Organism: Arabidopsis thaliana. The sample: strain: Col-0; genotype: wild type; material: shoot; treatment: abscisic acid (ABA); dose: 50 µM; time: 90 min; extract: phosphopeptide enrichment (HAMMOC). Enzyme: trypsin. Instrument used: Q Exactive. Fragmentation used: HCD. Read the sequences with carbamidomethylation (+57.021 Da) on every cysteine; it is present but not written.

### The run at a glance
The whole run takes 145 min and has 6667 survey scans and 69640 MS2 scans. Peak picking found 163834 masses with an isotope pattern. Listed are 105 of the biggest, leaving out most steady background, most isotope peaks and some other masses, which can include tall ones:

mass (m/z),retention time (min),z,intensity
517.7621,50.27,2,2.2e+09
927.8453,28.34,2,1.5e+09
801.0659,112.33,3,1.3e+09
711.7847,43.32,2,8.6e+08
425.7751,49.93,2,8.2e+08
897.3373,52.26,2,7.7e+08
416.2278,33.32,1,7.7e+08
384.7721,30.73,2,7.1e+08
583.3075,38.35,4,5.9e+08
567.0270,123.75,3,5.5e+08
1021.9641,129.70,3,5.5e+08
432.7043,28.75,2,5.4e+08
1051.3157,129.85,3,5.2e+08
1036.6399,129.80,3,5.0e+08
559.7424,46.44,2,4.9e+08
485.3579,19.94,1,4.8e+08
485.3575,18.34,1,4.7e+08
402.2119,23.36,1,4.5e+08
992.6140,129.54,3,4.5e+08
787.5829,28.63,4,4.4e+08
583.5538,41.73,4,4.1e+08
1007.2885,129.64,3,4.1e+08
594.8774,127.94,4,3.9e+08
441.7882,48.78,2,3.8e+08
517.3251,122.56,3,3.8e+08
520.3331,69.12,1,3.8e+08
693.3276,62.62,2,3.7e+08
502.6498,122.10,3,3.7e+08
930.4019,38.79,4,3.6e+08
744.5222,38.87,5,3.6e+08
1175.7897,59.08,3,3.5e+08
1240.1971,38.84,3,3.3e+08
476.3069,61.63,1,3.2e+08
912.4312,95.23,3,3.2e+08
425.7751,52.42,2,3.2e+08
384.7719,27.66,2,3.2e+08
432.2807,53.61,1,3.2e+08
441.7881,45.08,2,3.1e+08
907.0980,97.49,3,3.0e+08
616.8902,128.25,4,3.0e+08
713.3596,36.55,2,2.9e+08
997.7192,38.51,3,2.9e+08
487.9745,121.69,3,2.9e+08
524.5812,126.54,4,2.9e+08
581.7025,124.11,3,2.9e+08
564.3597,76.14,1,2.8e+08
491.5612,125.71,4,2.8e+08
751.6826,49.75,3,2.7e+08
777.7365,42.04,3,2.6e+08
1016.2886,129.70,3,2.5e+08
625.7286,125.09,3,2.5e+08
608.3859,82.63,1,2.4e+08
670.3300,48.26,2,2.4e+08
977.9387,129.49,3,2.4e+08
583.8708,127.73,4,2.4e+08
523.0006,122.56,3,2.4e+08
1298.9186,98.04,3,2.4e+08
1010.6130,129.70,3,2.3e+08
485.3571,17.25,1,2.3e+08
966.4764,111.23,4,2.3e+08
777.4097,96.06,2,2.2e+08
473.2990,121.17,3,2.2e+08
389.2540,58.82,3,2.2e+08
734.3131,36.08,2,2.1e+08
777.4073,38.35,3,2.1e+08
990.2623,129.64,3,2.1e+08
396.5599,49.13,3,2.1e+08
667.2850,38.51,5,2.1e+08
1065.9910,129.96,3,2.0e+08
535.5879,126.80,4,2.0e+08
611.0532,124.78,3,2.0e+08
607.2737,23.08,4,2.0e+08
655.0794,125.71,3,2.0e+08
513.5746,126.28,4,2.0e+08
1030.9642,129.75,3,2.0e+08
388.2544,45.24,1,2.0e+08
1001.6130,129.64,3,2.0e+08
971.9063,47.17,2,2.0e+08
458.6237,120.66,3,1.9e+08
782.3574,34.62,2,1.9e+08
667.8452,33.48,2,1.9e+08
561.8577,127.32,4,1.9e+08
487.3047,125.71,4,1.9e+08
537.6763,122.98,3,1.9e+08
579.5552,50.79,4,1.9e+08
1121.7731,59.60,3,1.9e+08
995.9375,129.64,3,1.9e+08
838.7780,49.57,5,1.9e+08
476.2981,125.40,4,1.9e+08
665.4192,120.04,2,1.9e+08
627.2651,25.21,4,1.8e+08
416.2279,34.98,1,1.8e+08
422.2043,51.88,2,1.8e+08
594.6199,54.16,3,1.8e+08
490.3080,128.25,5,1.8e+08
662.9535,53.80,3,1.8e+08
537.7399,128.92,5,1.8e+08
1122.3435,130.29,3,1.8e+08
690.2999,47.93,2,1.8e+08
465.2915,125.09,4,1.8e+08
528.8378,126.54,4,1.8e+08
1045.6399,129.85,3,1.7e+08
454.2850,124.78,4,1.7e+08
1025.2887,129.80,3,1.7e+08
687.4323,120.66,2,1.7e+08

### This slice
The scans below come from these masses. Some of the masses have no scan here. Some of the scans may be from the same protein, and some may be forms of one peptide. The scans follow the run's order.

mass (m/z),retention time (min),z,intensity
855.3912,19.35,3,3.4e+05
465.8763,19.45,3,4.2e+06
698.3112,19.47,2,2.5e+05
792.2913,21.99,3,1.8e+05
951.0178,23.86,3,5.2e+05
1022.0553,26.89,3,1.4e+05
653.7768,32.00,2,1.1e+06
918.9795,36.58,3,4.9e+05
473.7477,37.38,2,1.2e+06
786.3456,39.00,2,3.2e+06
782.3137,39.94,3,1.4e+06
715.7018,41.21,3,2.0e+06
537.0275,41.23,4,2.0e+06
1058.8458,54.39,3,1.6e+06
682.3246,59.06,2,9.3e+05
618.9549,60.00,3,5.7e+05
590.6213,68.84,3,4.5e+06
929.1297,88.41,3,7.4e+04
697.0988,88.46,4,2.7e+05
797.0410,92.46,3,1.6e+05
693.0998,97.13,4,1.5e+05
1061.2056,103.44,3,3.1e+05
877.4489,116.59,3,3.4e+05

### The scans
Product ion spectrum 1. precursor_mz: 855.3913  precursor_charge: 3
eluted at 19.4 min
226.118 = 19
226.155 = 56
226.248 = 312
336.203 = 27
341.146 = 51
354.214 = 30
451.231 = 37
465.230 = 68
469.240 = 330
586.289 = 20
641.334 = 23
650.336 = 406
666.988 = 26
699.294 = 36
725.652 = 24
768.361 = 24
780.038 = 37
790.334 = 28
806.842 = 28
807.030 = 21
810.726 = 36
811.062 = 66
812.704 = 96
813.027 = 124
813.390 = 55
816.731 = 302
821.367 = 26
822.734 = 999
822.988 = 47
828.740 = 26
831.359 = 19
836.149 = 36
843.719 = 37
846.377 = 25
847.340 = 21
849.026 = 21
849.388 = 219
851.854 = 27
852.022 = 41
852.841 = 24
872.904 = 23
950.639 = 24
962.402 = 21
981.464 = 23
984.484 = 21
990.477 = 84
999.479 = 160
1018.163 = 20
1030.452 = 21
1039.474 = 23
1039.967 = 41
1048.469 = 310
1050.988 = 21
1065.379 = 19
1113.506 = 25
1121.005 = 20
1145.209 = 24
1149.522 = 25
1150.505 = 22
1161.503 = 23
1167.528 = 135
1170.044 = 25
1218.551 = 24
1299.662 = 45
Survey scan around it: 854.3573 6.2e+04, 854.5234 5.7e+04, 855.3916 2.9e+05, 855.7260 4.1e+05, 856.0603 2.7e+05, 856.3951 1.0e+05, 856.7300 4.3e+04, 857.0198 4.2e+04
Assignments: y(5) = 465.230; y(9) = 821.367; y(13) = 1299.662; y(13)++ = 650.336; y(21)++ = 1048.469; b(2) = 226.155; b(3) = 354.214; b(4) = 469.240; y(13)-H2O++ = 641.334; y(21)-H3PO4++ = 999.479; y(23)-NH3++ = 1161.503; b(3)-H2O = 336.203; b(4)-H2O = 451.231; b(4)-H2O++ = 226.118; b(12)-H3PO4 = 1167.528; parent-H3PO4+++ = 822.734; parent-H2O+++ = 849.388; int(PQD) = 341.146
Peptide: KPQDPPSSSSSS[+79.9663]PPRKPSGDGSSSK (low); alternatively KPQDPPS[+79.9663]SSSSSPPRKPSGDGSSSK (very low); alternatively KPQDPPSSSS[+79.9663]SSPPRKPSGDGSSSK (very low); alternatively KPQDPPSS[+79.9663]SSSSPPRKPSGDGSSSK (very low)
The peaks do not settle the modification site.

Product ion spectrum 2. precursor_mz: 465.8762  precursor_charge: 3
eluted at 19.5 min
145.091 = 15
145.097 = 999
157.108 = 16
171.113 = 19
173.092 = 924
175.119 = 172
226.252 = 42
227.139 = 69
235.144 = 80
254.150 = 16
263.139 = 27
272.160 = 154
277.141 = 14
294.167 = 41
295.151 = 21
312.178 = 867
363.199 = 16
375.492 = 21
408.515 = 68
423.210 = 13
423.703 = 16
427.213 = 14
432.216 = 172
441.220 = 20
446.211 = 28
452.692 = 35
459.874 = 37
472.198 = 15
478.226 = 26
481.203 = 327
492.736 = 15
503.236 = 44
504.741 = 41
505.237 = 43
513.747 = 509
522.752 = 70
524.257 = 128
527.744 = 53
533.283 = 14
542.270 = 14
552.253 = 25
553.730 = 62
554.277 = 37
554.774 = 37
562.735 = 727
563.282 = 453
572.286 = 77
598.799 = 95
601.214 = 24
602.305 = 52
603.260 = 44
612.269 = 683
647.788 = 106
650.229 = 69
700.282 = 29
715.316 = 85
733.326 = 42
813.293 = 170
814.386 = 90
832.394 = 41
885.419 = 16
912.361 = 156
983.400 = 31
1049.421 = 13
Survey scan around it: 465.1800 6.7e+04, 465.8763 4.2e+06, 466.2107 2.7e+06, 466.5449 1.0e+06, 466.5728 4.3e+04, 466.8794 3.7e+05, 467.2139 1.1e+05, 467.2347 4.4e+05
Assignments: y(1) = 175.119; y(2) = 312.178; y(4) = 524.257; y(7)++ = 452.692; y(8)++ = 481.203; y(9)++ = 562.735; y(9)+++ = 375.492; y(10)++ = 612.269; y(10)+++ = 408.515; y(11)++ = 647.788; b(2) = 173.092; b(3) = 272.160; y(1)-H2O = 157.108; y(2)-H2O = 294.167; y(2)-NH3 = 295.151; y(8)-H3PO4++ = 432.216; y(8)-H2O++ = 472.198; y(9)-H3PO4++ = 513.747; y(9)-H2O++ = 553.730; y(10)-H3PO4++ = 563.282; y(10)-H2O++ = 603.260; y(11)-H3PO4++ = 598.799; b(3)-H2O = 254.150; a(2) = 145.097; parent-H2O+++ = 459.874; int(AV) = 171.113; int(VY-CO) = 235.144; int(VY) = 263.139
Peptide: TAVYGGRS[+79.9663]PDHR (very high)

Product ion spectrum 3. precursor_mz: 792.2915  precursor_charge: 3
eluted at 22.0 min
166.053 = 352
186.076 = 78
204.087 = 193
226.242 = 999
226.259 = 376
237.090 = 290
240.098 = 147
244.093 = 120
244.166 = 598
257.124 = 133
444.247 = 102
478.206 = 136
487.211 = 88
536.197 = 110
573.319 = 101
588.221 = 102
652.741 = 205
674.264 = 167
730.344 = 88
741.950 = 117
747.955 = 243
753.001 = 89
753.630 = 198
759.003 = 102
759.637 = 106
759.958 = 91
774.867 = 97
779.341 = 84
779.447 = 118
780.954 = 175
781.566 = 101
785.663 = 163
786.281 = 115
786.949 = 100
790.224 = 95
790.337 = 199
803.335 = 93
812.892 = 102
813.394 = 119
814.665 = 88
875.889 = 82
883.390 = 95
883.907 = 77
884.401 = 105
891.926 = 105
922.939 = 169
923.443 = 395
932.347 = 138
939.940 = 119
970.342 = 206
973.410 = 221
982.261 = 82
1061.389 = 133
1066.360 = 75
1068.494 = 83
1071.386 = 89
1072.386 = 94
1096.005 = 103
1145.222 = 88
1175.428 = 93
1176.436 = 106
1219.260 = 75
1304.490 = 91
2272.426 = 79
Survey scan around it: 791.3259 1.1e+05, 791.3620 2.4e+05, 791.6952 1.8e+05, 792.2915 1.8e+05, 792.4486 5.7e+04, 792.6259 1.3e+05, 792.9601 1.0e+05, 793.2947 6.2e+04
Assignments: y(2) = 244.166; y(4) = 444.247; y(7) = 803.335; y(8) = 970.342; y(9) = 1071.386; y(9)++ = 536.197; b(6) = 674.264; b(8) = 932.347; b(9) = 1061.389; b(10) = 1175.428; b(10)++ = 588.221; b(11) = 1304.490; b(11)++ = 652.741; b(18)++ = 1066.360; y(9)-H3PO4 = 973.410; y(9)-H3PO4++ = 487.211; parent-H3PO4+++ = 759.637; parent-H2O+++ = 786.281; y(9) isotope = 1072.386; b(10) isotope = 1176.436
Peptide: ADKDEDEEENETS[+79.9663]DDEAEPK (high)

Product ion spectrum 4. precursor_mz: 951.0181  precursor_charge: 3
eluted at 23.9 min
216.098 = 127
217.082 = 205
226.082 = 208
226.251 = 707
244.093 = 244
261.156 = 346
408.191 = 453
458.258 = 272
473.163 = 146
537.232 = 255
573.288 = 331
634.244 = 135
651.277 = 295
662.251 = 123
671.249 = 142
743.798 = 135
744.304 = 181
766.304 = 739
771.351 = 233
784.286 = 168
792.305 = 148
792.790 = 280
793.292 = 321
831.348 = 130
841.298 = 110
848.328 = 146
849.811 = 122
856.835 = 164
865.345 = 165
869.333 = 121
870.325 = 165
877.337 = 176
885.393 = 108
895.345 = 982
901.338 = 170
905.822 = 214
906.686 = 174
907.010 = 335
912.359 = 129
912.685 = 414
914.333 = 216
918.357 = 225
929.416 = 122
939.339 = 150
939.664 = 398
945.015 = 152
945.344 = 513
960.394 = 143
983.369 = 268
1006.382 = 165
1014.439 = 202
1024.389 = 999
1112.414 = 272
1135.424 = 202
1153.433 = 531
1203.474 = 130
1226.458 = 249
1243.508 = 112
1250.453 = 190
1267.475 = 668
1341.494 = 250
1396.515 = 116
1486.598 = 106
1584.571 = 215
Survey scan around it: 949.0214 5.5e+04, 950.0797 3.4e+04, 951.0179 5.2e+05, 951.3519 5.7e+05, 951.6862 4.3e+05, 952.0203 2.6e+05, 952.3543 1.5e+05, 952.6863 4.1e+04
Assignments: y(2) = 261.156; y(3) = 408.191; y(4) = 537.232; y(5) = 651.277; y(6) = 766.304; y(7) = 895.345; y(8) = 1024.389; y(9) = 1153.433; y(10) = 1267.475; y(10)++ = 634.244; y(11) = 1396.515; y(14)++ = 870.325; b(2) = 217.082; b(4) = 458.258; b(5) = 573.288; b(7) = 869.333; b(8) = 983.369; b(9) = 1112.414; b(10) = 1226.458; b(11) = 1341.494; b(11)++ = 671.249; b(13) = 1584.571; b(13)++ = 792.790; b(14)++ = 849.811; b(15)++ = 914.333; y(7)-CH4SO = 831.348; y(7)-H2O = 877.337; y(8)-CH4SO = 960.394; y(8)-H2O = 1006.382; y(9)-H2O = 1135.424; y(10)-CH4SO = 1203.474; y(10)-NH3 = 1250.453; b(7)-H3PO4 = 771.351; b(8)-H3PO4 = 885.393; b(9)-H3PO4 = 1014.439; b(11)-H3PO4 = 1243.508; b(13)-H3PO4 = 1486.598; b(13)-H3PO4++ = 743.798; b(14)-NH3++ = 841.298; b(15)-H3PO4++ = 865.345; b(15)-NH3++ = 905.822; parent-H3PO4+++ = 918.357; parent-H2O+++ = 945.015; parent-NH3+++ = 945.344; int(EN-CO) = 216.098; int(EN-H2O) = 226.082; int(EN) = 244.093; int(NEND) = 473.163; b(13)-H3PO4++ isotope = 744.304; b(13)++ isotope = 793.292
Peptide: SEKLDS[+79.9663]ENENDNENEEEDNEM[+15.9949]NK (very high)

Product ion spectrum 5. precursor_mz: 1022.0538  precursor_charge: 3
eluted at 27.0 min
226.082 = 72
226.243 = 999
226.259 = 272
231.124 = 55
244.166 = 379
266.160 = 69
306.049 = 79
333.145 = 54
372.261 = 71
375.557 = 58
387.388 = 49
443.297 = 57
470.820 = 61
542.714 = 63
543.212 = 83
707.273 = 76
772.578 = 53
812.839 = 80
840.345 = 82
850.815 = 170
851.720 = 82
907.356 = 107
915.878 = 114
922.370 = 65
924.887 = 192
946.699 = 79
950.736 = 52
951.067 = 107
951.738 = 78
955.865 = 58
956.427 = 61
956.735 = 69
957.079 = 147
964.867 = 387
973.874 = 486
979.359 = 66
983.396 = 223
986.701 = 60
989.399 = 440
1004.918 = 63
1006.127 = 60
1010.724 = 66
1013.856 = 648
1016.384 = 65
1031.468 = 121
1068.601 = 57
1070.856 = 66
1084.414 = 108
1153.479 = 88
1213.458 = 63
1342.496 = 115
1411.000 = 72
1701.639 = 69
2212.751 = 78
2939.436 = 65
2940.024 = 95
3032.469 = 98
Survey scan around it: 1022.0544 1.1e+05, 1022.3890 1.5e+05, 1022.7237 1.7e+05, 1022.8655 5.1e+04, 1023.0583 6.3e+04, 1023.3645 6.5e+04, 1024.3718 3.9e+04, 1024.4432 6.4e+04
Assignments: y(2) = 244.166; y(3) = 372.261; y(4) = 443.297; y(25)+++ = 979.359; b(2) = 266.160; b(7) = 840.345; b(9) = 1084.414; b(9)++ = 542.714; b(10) = 1213.458; b(11) = 1342.496; b(12)++ = 707.273; b(15)++ = 850.815; b(16)++ = 907.356; b(17)++ = 964.867; b(24)++ = 1411.000; y(10)-H3PO4 = 1153.479; y(15)-H3PO4++ = 812.839; b(17)-H2O++ = 955.865; parent-H3PO4+++ = 989.399; parent-NH3+++ = 1016.384; b(9)++ isotope = 543.212
Peptide: KHTDDQDEDEEAGDDIDTS[+79.9663]S[+79.9663]EEAKPK (low); alternatively KHTDDQDEDEEAGDDIDT[+79.9663]SS[+79.9663]EEAKPK (very low); alternatively KHTDDQDEDEEAGDDIDT[+79.9663]S[+79.9663]SEEAKPK (very low)
The peaks do not settle the modification site.

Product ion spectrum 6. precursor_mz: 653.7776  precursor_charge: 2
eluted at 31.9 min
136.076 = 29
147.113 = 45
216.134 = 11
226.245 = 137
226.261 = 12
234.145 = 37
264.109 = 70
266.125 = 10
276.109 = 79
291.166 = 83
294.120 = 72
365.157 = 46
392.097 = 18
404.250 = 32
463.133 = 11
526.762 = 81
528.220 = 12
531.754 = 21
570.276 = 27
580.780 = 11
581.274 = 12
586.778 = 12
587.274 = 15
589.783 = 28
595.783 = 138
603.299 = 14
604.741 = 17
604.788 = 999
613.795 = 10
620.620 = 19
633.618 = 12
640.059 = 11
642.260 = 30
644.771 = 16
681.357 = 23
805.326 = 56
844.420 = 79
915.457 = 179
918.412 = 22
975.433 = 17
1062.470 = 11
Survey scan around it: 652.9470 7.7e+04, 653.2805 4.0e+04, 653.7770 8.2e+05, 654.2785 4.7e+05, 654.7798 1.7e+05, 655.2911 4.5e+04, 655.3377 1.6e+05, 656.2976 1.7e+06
Assignments: y(1) = 147.113; y(2) = 234.145; y(3) = 291.166; y(4) = 404.250; y(6) = 681.357; y(7) = 844.420; y(8) = 915.457; y(9)++ = 526.762; y(10)++ = 570.276; b(3) = 392.097; b(4) = 463.133; y(2)-H2O = 216.134; b(3)-H3PO4 = 294.120; b(4)-H3PO4 = 365.157; b(5)-H3PO4 = 528.220; b(6)-H3PO4 = 642.260; b(7)-H3PO4 = 805.326; b(8)-H3PO4 = 918.412; b(9)-H3PO4 = 975.433; b(10)-H3PO4 = 1062.470; parent-H3PO4++ = 604.788; parent-H2O++ = 644.771; Imm-Y = 136.076
Peptide: S[+79.9663]SHAYNYLGSK (high); alternatively SS[+79.9663]HAYNYLGSK (very low)
The peaks do not settle the modification site.

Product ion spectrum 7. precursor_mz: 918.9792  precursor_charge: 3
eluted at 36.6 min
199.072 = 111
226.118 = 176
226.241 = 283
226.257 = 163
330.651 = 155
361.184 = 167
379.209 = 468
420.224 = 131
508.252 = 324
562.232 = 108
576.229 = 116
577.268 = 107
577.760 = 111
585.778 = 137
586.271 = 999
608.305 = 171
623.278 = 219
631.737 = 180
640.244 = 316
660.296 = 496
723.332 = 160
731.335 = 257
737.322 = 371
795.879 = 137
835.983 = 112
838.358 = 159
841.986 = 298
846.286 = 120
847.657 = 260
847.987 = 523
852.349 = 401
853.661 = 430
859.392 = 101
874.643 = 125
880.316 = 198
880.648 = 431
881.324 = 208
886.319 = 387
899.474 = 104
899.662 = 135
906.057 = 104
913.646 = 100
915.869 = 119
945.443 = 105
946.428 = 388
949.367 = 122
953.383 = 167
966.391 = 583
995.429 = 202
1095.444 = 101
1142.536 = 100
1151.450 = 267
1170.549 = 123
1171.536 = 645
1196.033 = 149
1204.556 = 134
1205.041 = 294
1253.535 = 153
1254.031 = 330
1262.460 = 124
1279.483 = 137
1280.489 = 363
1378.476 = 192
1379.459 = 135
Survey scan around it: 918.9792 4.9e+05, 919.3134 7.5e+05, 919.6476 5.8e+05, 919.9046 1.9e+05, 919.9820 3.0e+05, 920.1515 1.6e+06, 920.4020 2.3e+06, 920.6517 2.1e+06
Assignments: y(3) = 379.209; y(4) = 508.252; y(5) = 623.278; y(6) = 737.322; y(7) = 852.349; y(8) = 966.391; y(9) = 1095.444; b(5) = 608.305; b(6) = 723.332; b(7) = 838.358; b(8) = 953.383; b(11) = 1378.476; y(8)-NH3 = 949.367; y(11)-H3PO4 = 1279.483; y(11)-H3PO4++ = 640.244; b(10)-H3PO4 = 1151.450; b(10)-H3PO4++ = 576.229; b(11)-H3PO4 = 1280.489; b(14)-H3PO4++ = 846.286; parent-H3PO4+++ = 886.319
Peptide: KTSYQDDDS[+79.9663]EEDS[+79.9663]ENDNDEGFR (very high)

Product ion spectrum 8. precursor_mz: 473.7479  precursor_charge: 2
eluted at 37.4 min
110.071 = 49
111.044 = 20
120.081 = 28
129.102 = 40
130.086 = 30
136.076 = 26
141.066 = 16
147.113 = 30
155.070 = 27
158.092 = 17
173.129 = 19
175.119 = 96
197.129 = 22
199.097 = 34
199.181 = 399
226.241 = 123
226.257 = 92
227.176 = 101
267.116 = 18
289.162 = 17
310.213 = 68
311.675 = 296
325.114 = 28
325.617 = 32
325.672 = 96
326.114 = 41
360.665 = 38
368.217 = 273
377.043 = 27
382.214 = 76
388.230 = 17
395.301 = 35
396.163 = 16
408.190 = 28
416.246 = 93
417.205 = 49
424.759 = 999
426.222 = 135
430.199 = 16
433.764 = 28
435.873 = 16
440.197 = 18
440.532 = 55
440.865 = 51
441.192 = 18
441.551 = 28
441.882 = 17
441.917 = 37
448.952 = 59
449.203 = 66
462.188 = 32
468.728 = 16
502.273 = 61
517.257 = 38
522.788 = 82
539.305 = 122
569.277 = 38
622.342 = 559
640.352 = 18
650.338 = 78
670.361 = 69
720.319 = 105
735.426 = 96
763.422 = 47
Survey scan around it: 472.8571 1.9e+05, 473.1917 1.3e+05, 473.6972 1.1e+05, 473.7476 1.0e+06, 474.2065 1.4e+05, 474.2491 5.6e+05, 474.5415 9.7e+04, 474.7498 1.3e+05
Assignments: y(1) = 175.119; y(3) = 426.222; y(4) = 539.305; y(5) = 720.319; y(5)++ = 360.665; y(6)++ = 417.205; b(2) = 227.176; b(3) = 408.190; y(1)-NH3 = 158.092; y(5)-H3PO4 = 622.342; y(5)-H3PO4++ = 311.675; y(6)-H3PO4 = 735.426; y(6)-H3PO4++ = 368.217; b(3)-H3PO4 = 310.213; a(2) = 199.181; parent-H3PO4++ = 424.759; Imm-H = 110.071
Peptide: LIT[+79.9663]LNHR (high); alternatively ILT[+79.9663]LNHR (very low)
I/L variants: identical fragment masses.

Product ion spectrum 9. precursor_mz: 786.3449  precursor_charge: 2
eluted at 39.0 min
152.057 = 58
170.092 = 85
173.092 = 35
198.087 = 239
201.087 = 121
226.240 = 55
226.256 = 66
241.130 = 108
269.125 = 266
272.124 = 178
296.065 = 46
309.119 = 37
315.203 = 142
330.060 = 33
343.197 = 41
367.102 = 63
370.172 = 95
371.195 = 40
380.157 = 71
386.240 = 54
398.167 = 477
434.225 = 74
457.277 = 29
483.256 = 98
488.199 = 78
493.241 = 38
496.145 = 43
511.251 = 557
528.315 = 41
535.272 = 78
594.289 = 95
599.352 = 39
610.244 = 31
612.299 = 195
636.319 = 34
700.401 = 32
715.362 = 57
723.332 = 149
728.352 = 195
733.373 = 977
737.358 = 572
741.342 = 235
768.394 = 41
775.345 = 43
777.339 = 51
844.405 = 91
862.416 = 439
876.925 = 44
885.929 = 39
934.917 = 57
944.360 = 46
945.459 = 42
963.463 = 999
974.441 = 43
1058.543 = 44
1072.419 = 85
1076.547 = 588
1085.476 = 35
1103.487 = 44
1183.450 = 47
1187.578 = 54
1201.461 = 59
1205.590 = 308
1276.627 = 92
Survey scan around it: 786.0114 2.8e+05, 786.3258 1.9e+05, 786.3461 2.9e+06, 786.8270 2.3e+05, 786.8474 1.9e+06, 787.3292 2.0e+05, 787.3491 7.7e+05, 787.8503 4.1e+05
Assignments: y(4) = 434.225; y(5) = 535.272; y(6) = 636.319; y(7) = 733.373; y(8) = 862.416; y(9) = 963.463; y(10) = 1076.547; y(11) = 1205.590; y(12) = 1276.627; b(3) = 296.065; b(4) = 367.102; b(5) = 496.145; y(7)-H2O = 715.362; y(8)-H2O = 844.405; y(9)-H2O = 945.459; y(10)-H2O = 1058.543; y(11)-H2O = 1187.578; y(11)-H2O++ = 594.289; b(3)-H3PO4 = 198.087; b(4)-H3PO4 = 269.125; b(5)-H3PO4 = 398.167; b(6)-H3PO4 = 511.251; b(7)-H3PO4 = 612.299; b(8)-H3PO4 = 741.342; parent-H3PO4++ = 737.358; parent-H2O++ = 777.339; int(AE-CO) = 173.092; int(AE) = 201.087; int(AAE) = 272.124
Peptide: GS[+79.9663]AAELTEPTTGTEK (very high)

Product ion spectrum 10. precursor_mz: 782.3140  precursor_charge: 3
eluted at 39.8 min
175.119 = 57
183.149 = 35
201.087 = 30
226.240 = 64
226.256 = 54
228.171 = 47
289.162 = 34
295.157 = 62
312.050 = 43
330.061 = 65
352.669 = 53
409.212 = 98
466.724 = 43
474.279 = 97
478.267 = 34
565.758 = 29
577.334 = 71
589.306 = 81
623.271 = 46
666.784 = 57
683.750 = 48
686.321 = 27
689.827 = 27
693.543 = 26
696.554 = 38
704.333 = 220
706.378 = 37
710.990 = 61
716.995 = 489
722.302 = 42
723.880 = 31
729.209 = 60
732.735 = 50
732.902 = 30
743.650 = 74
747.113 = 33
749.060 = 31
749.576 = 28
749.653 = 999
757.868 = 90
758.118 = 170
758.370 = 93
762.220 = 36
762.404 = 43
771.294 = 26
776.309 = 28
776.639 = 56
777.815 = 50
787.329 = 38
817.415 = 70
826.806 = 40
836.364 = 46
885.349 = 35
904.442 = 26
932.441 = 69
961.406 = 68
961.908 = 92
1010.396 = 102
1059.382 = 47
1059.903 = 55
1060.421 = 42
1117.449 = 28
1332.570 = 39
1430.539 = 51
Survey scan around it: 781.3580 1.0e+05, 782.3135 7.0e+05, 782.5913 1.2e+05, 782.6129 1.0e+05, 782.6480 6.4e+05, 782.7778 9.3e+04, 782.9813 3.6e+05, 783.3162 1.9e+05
Assignments: y(1) = 175.119; y(2) = 289.162; y(4) = 474.279; y(5) = 589.306; y(5)++ = 295.157; y(6) = 704.333; y(6)++ = 352.669; y(7) = 817.415; y(7)++ = 409.212; y(8) = 932.441; y(8)++ = 466.724; y(17)++ = 1059.382; b(2) = 228.171; b(4) = 478.267; b(5) = 577.334; b(6) = 706.378; b(9) = 1117.449; y(6)-H2O = 686.321; y(10)-H3PO4++ = 565.758; y(11)-H3PO4++ = 623.271; y(13)-H3PO4++ = 771.294; y(15)-H3PO4++ = 885.349; y(17)-H3PO4++ = 1010.396; b(8)-H3PO4 = 904.442; b(12)-H3PO4 = 1430.539; parent-H3PO4+++ = 749.653; parent-H2O+++ = 776.309; parent-NH3+++ = 776.639
Peptide: KVSYVES[+79.9663]EDS[+79.9663]EDIDDGKNR (very high)

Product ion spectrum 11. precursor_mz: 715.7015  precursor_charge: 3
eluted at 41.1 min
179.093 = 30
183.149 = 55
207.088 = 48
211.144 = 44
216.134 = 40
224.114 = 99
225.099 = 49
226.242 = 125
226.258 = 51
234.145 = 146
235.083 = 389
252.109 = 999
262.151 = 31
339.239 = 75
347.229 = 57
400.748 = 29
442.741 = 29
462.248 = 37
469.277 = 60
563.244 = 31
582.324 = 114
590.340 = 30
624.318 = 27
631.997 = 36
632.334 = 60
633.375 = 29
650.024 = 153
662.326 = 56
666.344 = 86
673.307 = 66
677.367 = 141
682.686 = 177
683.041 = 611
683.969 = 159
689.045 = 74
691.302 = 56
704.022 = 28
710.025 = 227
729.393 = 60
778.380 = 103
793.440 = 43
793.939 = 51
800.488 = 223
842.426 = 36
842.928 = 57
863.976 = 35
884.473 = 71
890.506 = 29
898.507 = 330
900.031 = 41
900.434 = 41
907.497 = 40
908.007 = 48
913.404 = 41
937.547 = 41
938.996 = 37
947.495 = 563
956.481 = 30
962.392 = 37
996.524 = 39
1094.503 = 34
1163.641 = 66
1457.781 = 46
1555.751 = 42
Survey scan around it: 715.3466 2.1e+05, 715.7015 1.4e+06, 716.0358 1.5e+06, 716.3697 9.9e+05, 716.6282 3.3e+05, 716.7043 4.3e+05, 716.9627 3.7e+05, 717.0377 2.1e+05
Assignments: y(2) = 234.145; y(3) = 347.229; y(8) = 800.488; y(8)++ = 400.748; y(9) = 937.547; y(9)++ = 469.277; y(11) = 1163.641; y(11)++ = 582.324; y(14) = 1555.751; y(14)++ = 778.380; y(15)++ = 842.426; y(17)++ = 947.495; y(17)+++ = 631.997; b(2) = 252.109; b(4) = 462.248; b(5) = 590.340; b(11)++ = 673.307; b(17)++ = 956.481; y(2)-H2O = 216.134; y(14)-H3PO4 = 1457.781; y(14)-H3PO4++ = 729.393; y(15)-H3PO4++ = 793.440; y(17)-H3PO4++ = 898.507; b(2)-NH3 = 235.083; b(8)-H3PO4 = 884.473; b(8)-H3PO4++ = 442.741; b(11)-H3PO4++ = 624.318; b(17)-H3PO4++ = 907.497; a(2) = 224.114; parent-H3PO4+++ = 683.041; parent-NH3+++ = 710.025; int(PI-CO) = 183.149; int(PI) = 211.144; int(PIK) = 339.239; y(17)+++ isotope = 632.334; y(15)-H3PO4++ isotope = 793.939; y(15)++ isotope = 842.928
Peptide: NHPIKPQS[+79.9663]PEHPGSVILSK (high)

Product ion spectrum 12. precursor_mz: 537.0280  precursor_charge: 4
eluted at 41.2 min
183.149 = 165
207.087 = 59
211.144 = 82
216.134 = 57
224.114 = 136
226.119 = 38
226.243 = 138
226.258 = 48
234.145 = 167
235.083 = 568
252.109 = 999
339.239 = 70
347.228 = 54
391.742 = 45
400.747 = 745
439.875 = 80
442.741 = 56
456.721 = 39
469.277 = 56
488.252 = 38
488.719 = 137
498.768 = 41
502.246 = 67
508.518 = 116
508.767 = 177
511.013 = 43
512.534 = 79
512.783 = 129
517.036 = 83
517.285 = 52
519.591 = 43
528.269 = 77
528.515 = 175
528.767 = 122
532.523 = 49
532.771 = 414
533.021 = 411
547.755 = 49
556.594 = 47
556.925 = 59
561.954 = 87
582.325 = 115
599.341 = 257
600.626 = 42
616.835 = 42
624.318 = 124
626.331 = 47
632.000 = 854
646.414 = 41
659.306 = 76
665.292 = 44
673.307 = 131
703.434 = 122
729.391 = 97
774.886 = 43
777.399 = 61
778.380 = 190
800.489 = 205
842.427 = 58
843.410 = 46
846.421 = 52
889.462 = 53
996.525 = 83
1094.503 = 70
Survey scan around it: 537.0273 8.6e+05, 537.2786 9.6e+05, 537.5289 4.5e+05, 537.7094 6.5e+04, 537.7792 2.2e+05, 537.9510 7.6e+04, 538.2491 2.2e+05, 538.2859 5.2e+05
Same neutral mass as scan 11, in a different charge state and at about the same time. Recurring here: that scan's y(3), y(8), y(8)++, y(9)++, y(11)++, y(14)++, y(15)++ and y(17)+++.
Assignments: y(2) = 234.145; y(3) = 347.228; y(6) = 646.414; y(7) = 703.434; y(8) = 800.489; y(8)++ = 400.747; y(9)++ = 469.277; y(11)++ = 582.325; y(14)++ = 778.380; y(15)++ = 842.427; y(15)+++ = 561.954; y(17)+++ = 632.000; y(18)++++ = 508.518; b(2) = 252.109; b(11)++ = 673.307; y(2)-H2O = 216.134; y(8)-H2O++ = 391.742; y(12)-H3PO4++ = 616.835; y(14)-H3PO4++ = 729.391; b(2)-NH3 = 235.083; b(8)-H3PO4++ = 442.741; b(11)-H3PO4++ = 624.318; a(2) = 224.114; parent-H3PO4++++ = 512.534; parent-H2O++++ = 532.523; parent-NH3++++ = 532.771; int(PI-CO) = 183.149; int(PI) = 211.144; int(PQ) = 226.119; int(PIK) = 339.239; y(18)++++ isotope = 508.767; parent-H3PO4++++ isotope = 512.783; parent-NH3++++ isotope = 533.021
Peptide: NHPIKPQS[+79.9663]PEHPGSVILSK (very high)

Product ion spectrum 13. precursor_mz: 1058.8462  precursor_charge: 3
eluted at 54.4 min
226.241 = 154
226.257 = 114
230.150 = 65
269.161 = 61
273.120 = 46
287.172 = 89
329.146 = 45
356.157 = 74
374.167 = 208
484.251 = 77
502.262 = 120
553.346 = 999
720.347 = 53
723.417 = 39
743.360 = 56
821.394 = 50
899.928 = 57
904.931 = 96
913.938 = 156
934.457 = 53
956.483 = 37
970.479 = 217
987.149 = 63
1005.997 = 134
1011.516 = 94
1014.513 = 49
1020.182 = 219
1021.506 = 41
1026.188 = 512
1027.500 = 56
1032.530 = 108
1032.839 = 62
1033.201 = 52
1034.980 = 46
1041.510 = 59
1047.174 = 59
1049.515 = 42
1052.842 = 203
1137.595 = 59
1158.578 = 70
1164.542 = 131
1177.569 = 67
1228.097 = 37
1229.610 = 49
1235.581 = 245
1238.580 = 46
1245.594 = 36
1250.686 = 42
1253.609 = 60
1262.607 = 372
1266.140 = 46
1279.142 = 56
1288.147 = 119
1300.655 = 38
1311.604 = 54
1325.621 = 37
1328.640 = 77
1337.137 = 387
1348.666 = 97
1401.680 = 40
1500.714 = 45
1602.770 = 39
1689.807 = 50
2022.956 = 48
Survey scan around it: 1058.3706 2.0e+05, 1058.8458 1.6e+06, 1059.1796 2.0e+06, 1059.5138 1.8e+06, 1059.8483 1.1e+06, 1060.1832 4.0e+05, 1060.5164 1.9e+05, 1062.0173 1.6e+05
Assignments: y(5) = 553.346; y(6) = 720.347; y(7) = 821.394; y(10) = 1164.542; y(11) = 1235.581; y(12) = 1348.666; y(13)++ = 743.360; y(28)++ = 1337.137; y(31)+++ = 987.149; b(3) = 273.120; b(4) = 374.167; b(5) = 502.262; b(13) = 1158.578; b(14) = 1229.610; b(15) = 1300.655; b(19) = 1602.770; b(20) = 1689.807; b(21)++ = 913.938; b(22)++ = 970.479; b(23)++ = 1005.997; b(24)++ = 1049.515; b(26)++ = 1177.569; b(27)++ = 1228.097; b(28)++ = 1311.604; b(32)++ = 1500.714; y(7)-H3PO4 = 723.417; y(11)-H3PO4 = 1137.595; y(12)-H3PO4 = 1250.686; y(28)-H3PO4++ = 1288.147; b(4)-H2O = 356.157; b(5)-H2O = 484.251; b(21)-H2O++ = 904.931; b(28)-H3PO4++ = 1262.607; parent-H3PO4+++ = 1026.188; parent-H2O+++ = 1052.842; int(TK) = 230.150; int(GTK-H2O) = 269.161; int(GTK) = 287.172
Peptide: SQGTKPTGGSSAVAAGSSASHIASQQTS[+79.9663]PPALR (very high)

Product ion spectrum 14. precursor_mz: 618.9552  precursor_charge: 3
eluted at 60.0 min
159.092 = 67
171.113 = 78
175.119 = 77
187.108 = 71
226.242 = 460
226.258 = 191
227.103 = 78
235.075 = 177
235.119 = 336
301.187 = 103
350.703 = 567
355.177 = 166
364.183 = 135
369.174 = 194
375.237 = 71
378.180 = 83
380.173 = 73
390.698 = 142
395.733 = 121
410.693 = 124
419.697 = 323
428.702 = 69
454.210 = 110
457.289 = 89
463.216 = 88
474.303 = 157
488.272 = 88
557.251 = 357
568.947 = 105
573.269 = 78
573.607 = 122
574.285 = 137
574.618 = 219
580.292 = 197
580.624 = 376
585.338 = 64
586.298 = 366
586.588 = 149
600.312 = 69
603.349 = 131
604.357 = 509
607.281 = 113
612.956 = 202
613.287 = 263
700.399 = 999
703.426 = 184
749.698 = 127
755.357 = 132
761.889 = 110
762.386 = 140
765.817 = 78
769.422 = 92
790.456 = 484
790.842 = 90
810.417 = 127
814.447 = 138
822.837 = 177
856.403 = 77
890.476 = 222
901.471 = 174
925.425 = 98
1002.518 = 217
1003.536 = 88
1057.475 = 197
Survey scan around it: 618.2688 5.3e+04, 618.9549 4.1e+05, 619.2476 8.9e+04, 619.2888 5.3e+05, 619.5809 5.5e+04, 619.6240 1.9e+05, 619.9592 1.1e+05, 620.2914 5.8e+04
Assignments: y(3) = 301.187; y(4) = 457.289; y(5) = 604.357; y(6) = 703.426; y(7) = 790.456; y(7)++ = 395.733; y(9)++ = 488.272; y(15)+++ = 573.269; b(2) = 235.119; y(2)-NH3 = 187.108; y(14)-H3PO4++ = 761.889; y(15)-H3PO4++ = 810.417; b(3)-H2O = 380.173; b(5)-H3PO4 = 580.292; parent-H3PO4+++ = 586.298; parent-H2O+++ = 612.956; parent-NH3+++ = 613.287; y(15)+++ isotope = 573.607; y(14)-H3PO4++ isotope = 762.386
Peptide: HPYS[+79.9663]LSDGQSVFRPGK (low); alternatively HPYSLS[+79.9663]DGQSVFRPGK (low)
The peaks do not settle the modification site.

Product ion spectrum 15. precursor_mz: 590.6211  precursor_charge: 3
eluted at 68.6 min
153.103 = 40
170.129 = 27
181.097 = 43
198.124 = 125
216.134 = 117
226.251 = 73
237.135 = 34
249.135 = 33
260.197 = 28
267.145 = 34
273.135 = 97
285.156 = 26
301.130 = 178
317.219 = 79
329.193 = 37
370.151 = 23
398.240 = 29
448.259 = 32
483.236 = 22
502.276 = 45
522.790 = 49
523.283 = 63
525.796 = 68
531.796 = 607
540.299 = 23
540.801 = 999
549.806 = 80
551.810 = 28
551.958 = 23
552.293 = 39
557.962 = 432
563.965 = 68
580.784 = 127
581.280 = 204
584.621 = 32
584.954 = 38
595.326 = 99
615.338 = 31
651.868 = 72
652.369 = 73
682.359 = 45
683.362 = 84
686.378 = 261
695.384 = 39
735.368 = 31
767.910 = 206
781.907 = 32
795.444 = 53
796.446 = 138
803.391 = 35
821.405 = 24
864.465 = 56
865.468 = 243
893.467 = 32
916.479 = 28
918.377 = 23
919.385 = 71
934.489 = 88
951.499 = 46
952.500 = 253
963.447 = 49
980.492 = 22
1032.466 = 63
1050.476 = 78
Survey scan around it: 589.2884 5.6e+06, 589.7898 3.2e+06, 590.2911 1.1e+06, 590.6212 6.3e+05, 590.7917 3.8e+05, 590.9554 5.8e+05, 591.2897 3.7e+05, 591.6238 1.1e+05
Assignments: y(3) = 329.193; y(9)++ = 502.276; y(10)++ = 551.810; y(11)++ = 595.326; y(12)++ = 651.868; y(13)++ = 735.368; b(2) = 301.130; y(5)-NH3 = 615.338; y(13)-H3PO4++ = 686.378; y(14)-H3PO4++ = 767.910; b(3)-H3PO4 = 370.151; b(4)-H3PO4 = 483.236; a(2) = 273.135; parent-H3PO4+++ = 557.962; parent-H2O+++ = 584.621; int(VGQ) = 285.156; parent-H2O+++ isotope = 584.954; y(12)++ isotope = 652.369
Peptide: HYS[+79.9663]LSVGQSVFRPGR (very high)

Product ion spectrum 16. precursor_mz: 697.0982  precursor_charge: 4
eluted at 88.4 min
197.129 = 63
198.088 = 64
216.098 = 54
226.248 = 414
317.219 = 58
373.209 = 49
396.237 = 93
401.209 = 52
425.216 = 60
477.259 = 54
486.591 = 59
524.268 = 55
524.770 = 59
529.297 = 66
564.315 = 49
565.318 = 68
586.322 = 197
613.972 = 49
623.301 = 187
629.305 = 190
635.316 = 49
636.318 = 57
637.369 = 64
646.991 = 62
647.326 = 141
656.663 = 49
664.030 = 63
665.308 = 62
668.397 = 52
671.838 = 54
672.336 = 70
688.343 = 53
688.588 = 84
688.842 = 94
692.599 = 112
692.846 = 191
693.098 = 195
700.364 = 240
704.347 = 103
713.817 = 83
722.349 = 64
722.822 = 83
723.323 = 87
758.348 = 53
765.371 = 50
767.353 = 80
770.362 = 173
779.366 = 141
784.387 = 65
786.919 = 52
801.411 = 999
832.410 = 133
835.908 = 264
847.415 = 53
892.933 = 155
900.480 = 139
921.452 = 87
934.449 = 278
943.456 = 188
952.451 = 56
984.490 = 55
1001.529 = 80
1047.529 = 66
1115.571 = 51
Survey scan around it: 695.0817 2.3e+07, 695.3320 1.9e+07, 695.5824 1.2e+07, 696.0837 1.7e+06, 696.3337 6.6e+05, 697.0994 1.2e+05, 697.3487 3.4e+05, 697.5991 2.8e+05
Assignments: y(3) = 317.219; y(5) = 529.297; y(6) = 586.322; y(7) = 700.364; y(8) = 801.411; y(8)++ = 401.209; y(9) = 900.480; y(10) = 1001.529; y(11) = 1115.571; b(6) = 704.347; b(7) = 832.410; b(13)++ = 722.822; b(14)++ = 779.366; b(15)++ = 835.908; b(16)++ = 892.933; b(17)++ = 943.456; b(17)+++ = 629.305; y(8)-NH3 = 784.387; b(4)-H3PO4 = 396.237; b(13)-H2O++ = 713.817; b(14)-H2O++ = 770.362; b(15)-H3PO4++ = 786.919; b(17)-H2O++ = 934.449; parent-H2O++++ = 692.599; parent-NH3++++ = 692.846; int(NT-H2O) = 198.088; int(NT) = 216.098; parent-NH3++++ isotope = 693.098; b(13)++ isotope = 723.323
Peptide: GRLS[+79.9663]PIQPSHGM[+15.9949]SILNTVTNGPDGLK (very high)

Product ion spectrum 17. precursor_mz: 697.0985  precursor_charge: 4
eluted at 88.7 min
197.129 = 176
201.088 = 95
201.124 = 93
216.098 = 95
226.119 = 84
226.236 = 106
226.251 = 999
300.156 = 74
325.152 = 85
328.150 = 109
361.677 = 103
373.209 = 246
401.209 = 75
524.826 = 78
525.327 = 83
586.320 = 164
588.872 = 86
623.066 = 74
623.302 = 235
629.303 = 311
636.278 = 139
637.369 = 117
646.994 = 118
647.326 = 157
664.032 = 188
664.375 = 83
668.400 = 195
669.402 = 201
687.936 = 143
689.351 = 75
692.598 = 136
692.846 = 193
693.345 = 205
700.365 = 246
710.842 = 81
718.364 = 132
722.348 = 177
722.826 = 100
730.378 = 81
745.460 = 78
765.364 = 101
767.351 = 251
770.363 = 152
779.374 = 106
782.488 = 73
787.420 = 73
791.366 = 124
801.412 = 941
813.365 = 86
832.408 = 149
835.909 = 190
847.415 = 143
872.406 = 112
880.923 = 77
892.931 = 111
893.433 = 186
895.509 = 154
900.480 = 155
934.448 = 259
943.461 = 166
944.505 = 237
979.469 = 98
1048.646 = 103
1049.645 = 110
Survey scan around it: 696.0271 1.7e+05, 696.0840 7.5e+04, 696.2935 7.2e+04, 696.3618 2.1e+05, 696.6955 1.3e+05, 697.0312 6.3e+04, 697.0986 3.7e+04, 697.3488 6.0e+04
The same precursor as scan 16 and at about the same time. The peaks in common include scan 16's b(16)++, b(17)++, b(17)+++, y(6), y(7), y(8), y(8)++ and y(9).
Assignments: y(6) = 586.320; y(7) = 700.365; y(8) = 801.412; y(8)++ = 401.209; y(9) = 900.480; b(7) = 832.408; b(13)++ = 722.826; b(14)++ = 779.374; b(15)++ = 835.909; b(16)++ = 892.931; b(17)++ = 943.461; b(17)+++ = 629.303; b(14)-H3PO4++ = 730.378; b(14)-H2O++ = 770.363; b(17)-H2O++ = 934.448; parent-H2O++++ = 692.598; parent-NH3++++ = 692.846; b(16)++ isotope = 893.433
Peptide: GRLS[+79.9663]PIQPSHGM[+15.9949]SILNTVTNGPDGLK (high)

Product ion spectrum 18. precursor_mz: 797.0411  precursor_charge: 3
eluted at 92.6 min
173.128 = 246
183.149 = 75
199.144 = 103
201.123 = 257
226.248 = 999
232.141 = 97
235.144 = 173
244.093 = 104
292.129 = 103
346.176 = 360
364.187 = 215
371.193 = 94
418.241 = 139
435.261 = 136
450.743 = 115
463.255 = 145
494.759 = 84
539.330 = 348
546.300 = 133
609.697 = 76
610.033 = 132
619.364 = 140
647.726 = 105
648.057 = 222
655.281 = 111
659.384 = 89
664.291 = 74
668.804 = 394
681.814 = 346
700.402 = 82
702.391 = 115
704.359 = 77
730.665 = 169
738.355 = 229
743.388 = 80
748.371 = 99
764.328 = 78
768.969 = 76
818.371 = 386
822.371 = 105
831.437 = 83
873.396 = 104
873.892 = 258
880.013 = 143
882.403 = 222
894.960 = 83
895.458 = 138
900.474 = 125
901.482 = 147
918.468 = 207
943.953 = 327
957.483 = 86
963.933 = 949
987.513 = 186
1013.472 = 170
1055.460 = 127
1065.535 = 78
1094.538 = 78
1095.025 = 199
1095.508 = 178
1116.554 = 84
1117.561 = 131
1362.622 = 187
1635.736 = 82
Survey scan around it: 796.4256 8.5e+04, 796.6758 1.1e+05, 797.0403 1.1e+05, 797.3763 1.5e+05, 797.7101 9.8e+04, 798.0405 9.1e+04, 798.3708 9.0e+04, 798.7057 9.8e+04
Assignments: y(2) = 232.141; y(4) = 418.241; y(5) = 546.300; y(6) = 659.384; y(12) = 1362.622; y(12)++ = 681.814; y(13)++ = 738.355; y(14) = 1635.736; y(14)++ = 818.371; y(15)++ = 882.403; y(16)++ = 963.933; y(17)++ = 1013.472; b(2) = 201.123; b(3) = 364.187; b(4) = 463.255; y(15)-H2O++ = 873.396; y(15)-NH3++ = 873.892; b(3)-H2O = 346.176; a(2) = 173.128; a(4) = 435.261; int(YQ) = 292.129
Peptide: LSYVYQCIGCDSFHLQSVGR (very high)

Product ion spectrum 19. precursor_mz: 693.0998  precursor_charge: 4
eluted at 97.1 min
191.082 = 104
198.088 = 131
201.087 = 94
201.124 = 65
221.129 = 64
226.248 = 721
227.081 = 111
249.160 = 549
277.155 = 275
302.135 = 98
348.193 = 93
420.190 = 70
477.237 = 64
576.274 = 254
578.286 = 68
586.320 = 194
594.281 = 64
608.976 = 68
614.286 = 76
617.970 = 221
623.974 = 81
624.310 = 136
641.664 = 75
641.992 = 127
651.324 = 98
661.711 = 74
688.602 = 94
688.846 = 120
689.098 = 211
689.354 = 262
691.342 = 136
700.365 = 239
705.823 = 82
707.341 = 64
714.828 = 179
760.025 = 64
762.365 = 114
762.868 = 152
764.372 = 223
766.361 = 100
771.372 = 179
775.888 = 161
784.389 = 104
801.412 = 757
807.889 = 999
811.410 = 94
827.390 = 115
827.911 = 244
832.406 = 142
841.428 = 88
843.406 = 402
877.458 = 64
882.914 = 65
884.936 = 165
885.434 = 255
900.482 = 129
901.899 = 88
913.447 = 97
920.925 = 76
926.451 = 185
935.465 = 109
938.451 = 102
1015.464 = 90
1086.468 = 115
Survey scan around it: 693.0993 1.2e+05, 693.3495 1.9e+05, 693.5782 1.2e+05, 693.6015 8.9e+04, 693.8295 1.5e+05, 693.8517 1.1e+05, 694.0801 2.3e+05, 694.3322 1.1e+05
Compared with scan 16, the neutral mass is about 15.99 Da lighter. Shared peaks include scan 16's b(7), y(6), y(7), y(8) and y(9). Moved by the same mass, divided by the ion's charge: scan 16's b(13)++ to 714.828, b(14)++ to 771.372, b(15)++ to 827.911, b(16)++ to 884.936, b(17)++ to 935.465.
Assignments: y(6) = 586.320; y(7) = 700.365; y(8) = 801.412; y(9) = 900.482; y(17)++ = 877.458; y(20)+++ = 689.354; b(7) = 832.406; b(13)++ = 714.828; b(14)++ = 771.372; b(15)++ = 827.911; b(16)++ = 884.936; b(17)++ = 935.465; b(17)+++ = 623.974; y(8)-NH3 = 784.389; b(13)-H2O++ = 705.823; b(14)-H2O++ = 762.365; b(14)-NH3++ = 762.868; b(17)-H2O++ = 926.451; parent-H2O++++ = 688.602; parent-NH3++++ = 688.846; b(17)+++ isotope = 624.310; parent-NH3++++ isotope = 689.098; b(16)++ isotope = 885.434
Peptide: GRLS[+79.9663]PIQPSHGMSILNTVTNGPDGLK (high)

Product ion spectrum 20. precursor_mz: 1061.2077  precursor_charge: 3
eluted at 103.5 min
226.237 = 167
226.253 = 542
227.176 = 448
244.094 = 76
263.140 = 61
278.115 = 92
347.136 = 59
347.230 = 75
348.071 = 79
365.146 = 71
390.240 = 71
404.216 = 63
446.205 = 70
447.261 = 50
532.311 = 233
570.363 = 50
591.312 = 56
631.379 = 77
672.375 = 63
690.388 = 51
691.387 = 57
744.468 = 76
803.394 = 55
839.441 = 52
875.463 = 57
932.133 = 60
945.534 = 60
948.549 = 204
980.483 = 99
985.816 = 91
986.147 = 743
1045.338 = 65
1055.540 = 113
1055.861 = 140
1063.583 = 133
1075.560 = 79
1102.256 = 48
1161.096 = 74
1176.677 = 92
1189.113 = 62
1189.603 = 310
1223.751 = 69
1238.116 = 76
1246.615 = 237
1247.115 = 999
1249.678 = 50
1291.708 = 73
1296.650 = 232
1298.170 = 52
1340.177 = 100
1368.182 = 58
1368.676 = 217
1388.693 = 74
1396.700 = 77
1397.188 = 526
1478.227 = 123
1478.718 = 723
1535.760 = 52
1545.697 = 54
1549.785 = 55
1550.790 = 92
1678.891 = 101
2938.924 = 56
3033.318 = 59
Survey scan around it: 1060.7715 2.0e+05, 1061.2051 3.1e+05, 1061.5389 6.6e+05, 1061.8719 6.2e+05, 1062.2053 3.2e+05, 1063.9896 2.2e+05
Assignments: y(3) = 347.230; y(6) = 532.311; y(7) = 631.379; y(8) = 744.468; y(10) = 948.549; y(11) = 1063.583; y(12) = 1176.677; y(13) = 1291.708; y(15) = 1549.785; y(16)++ = 839.441; y(23)++ = 1161.096; y(24)++ = 1189.603; y(25)++ = 1246.615; y(28)++ = 1368.182; y(29)++ = 1396.700; y(30)++ = 1478.227; y(30)+++ = 985.816; b(2) = 227.176; b(3) = 390.240; b(4) = 447.261; b(6) = 591.312; b(7) = 690.388; y(25)-NH3++ = 1238.116; b(7)-H2O = 672.375; parent-NH3+++ = 1055.540; int(YGG) = 278.115; int(YGGS) = 365.146; y(15) isotope = 1550.790
Peptide: IIYGGSVNGGN[+0.9840]SAELAKEEDIDGFLVGGASLK (low); alternatively IIYGGSVN[+0.9840]GGNSAELAKEEDIDGFLVGGASLK (very low)
The peaks do not settle the modification site.

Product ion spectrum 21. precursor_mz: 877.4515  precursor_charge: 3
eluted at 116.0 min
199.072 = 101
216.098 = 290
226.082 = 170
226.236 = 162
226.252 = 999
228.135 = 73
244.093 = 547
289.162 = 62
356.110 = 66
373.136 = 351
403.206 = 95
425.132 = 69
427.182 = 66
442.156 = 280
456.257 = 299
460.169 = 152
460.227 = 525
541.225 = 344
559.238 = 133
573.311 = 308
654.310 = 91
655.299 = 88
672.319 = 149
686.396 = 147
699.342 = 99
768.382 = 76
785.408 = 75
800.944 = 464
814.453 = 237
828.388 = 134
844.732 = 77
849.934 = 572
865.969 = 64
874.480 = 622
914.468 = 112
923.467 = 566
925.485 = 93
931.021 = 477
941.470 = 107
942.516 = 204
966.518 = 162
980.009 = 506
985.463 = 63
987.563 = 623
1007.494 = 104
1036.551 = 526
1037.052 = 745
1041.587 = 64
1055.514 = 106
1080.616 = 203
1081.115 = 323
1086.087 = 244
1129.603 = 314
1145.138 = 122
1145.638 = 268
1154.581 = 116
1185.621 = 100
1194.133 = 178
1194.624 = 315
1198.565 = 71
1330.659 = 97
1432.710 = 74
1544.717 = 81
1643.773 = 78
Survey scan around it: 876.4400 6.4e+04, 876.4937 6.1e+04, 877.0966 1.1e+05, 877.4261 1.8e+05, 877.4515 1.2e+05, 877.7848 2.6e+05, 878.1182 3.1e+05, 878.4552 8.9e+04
Assignments: y(4) = 456.257; y(8) = 966.518; y(14)++ = 849.934; y(15)++ = 923.467; y(16)++ = 980.009; y(17)++ = 1036.551; y(18)++ = 1086.087; y(19)++ = 1129.603; y(20)++ = 1194.133; b(2) = 244.093; b(3) = 373.136; b(4) = 460.169; b(5) = 559.238; b(6) = 672.319; b(7) = 785.408; y(14)-H3PO4++ = 800.944; y(15)-H3PO4++ = 874.480; y(16)-H3PO4++ = 931.021; y(17)-H3PO4++ = 987.563; y(19)-H3PO4++ = 1080.616; y(20)-H3PO4++ = 1145.138; y(20)-NH3++ = 1185.621; b(2)-H2O = 226.082; b(3)-NH3 = 356.110; b(4)-H2O = 442.156; b(5)-H2O = 541.225; b(6)-H2O = 654.310; b(6)-NH3 = 655.299; b(7)-NH3 = 768.382; b(8)-H2O = 914.468; a(2) = 216.098; y(17)++ isotope = 1037.052; y(19)-H3PO4++ isotope = 1081.115; y(20)-H3PO4++ isotope = 1145.638
Peptide: NEESVLLFPELILS[+79.9663]PQERPPSR (high)

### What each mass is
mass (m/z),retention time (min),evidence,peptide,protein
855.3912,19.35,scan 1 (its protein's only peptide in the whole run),KPQDPPSSSSSS[+79.9663]PPRKPSGDGSSSK (uncertain),"Transmembrane protein (Q9FG69), if the peptide is right (rests on one peptide)"
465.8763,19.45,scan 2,TAVYGGRS[+79.9663]PDHR,pEARLI 4
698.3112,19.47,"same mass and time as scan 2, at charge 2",TAVYGGRS[+79.9663]PDHR,pEARLI 4
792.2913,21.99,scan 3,ADKDEDEEENETS[+79.9663]DDEAEPK,Tudor/PWWP/MBT superfamily protein (A0A178UB98)
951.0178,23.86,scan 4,SEKLDS[+79.9663]ENENDNENEEEDNEM[+15.9949]NK,CHR5
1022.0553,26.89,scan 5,KHTDDQDEDEEAGDDIDTS[+79.9663]S[+79.9663]EEAKPK (site uncertain),Tudor/PWWP/MBT superfamily protein (A0A178UB98)
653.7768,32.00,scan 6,S[+79.9663]SHAYNYLGSK (site uncertain),pEARLI 4
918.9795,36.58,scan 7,KTSYQDDDS[+79.9663]EEDS[+79.9663]ENDNDEGFR,CHR5
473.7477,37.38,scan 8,LIT[+79.9663]LNHR,pEARLI 4
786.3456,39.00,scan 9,GS[+79.9663]AAELTEPTTGTEK,MEBL
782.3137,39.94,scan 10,KVSYVES[+79.9663]EDS[+79.9663]EDIDDGKNR,CHR5
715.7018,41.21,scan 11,NHPIKPQS[+79.9663]PEHPGSVILSK,At5g15810
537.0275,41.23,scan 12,NHPIKPQS[+79.9663]PEHPGSVILSK,At5g15810
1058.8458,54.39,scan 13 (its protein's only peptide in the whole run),SQGTKPTGGSSAVAAGSSASHIASQQTS[+79.9663]PPALR,BAM7 (rests on one peptide)
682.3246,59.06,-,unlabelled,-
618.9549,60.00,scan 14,HPYS[+79.9663]LSDGQSVFRPGK (site uncertain),a variant or close relative of STY13
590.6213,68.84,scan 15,HYS[+79.9663]LSVGQSVFRPGR,STY13
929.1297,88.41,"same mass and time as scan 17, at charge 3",GRLS[+79.9663]PIQPSHGM[+15.9949]SILNTVTNGPDGLK,MEBL
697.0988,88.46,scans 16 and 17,GRLS[+79.9663]PIQPSHGM[+15.9949]SILNTVTNGPDGLK,MEBL
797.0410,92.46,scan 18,LSYVYQCIGCDSFHLQSVGR,At5g15810
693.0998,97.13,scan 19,GRLS[+79.9663]PIQPSHGMSILNTVTNGPDGLK,MEBL
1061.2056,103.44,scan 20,IIYGGSVNGGN[+0.9840]SAELAKEEDIDGFLVGGASLK (only a guess),"TIM, if the peptide is right"
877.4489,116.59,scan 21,NEESVLLFPELILS[+79.9663]PQERPPSR,pEARLI 4

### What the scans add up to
- Scans 2, 6, 8 and 21: 4 peptides of PEARLI 4 protein (pEARLI 4, Q39177). These scans cover residues 393-404, 415-425 and 434-462 of its 766 residues.
- Scans 3 and 5: 2 peptides of Tudor/PWWP/MBT superfamily protein (AXX17_At5g10620, A0A178UB98). These scans cover residues 214-239 and 271-290 of its 397 residues.
- Scans 4, 7 and 10: 3 peptides of Protein CHROMATIN REMODELING 5 (CHR5, F4IV99). These scans cover residues 139-161, 333-354 and 389-407 of its 1724 residues.
- Scans 9, 16, 17 and 19: 2 peptides of Membrane protein of ER body-like protein (MEBL, Q8LPT3). These scans cover residues 2-16 and 438-463 of its 761 residues.
- Scans 11, 12 and 18: 2 peptides of tRNA (guanine(26)-N(2))-dimethyltransferase 1 (At5g15810, Q9LFU5). These scans cover residues 309-328 and 471-489 of its 593 residues.
- Scans 14 and 15: 2 peptides of Serine/threonine-protein kinase STY13 (STY13, Q9ZQ31) or of its close relatives.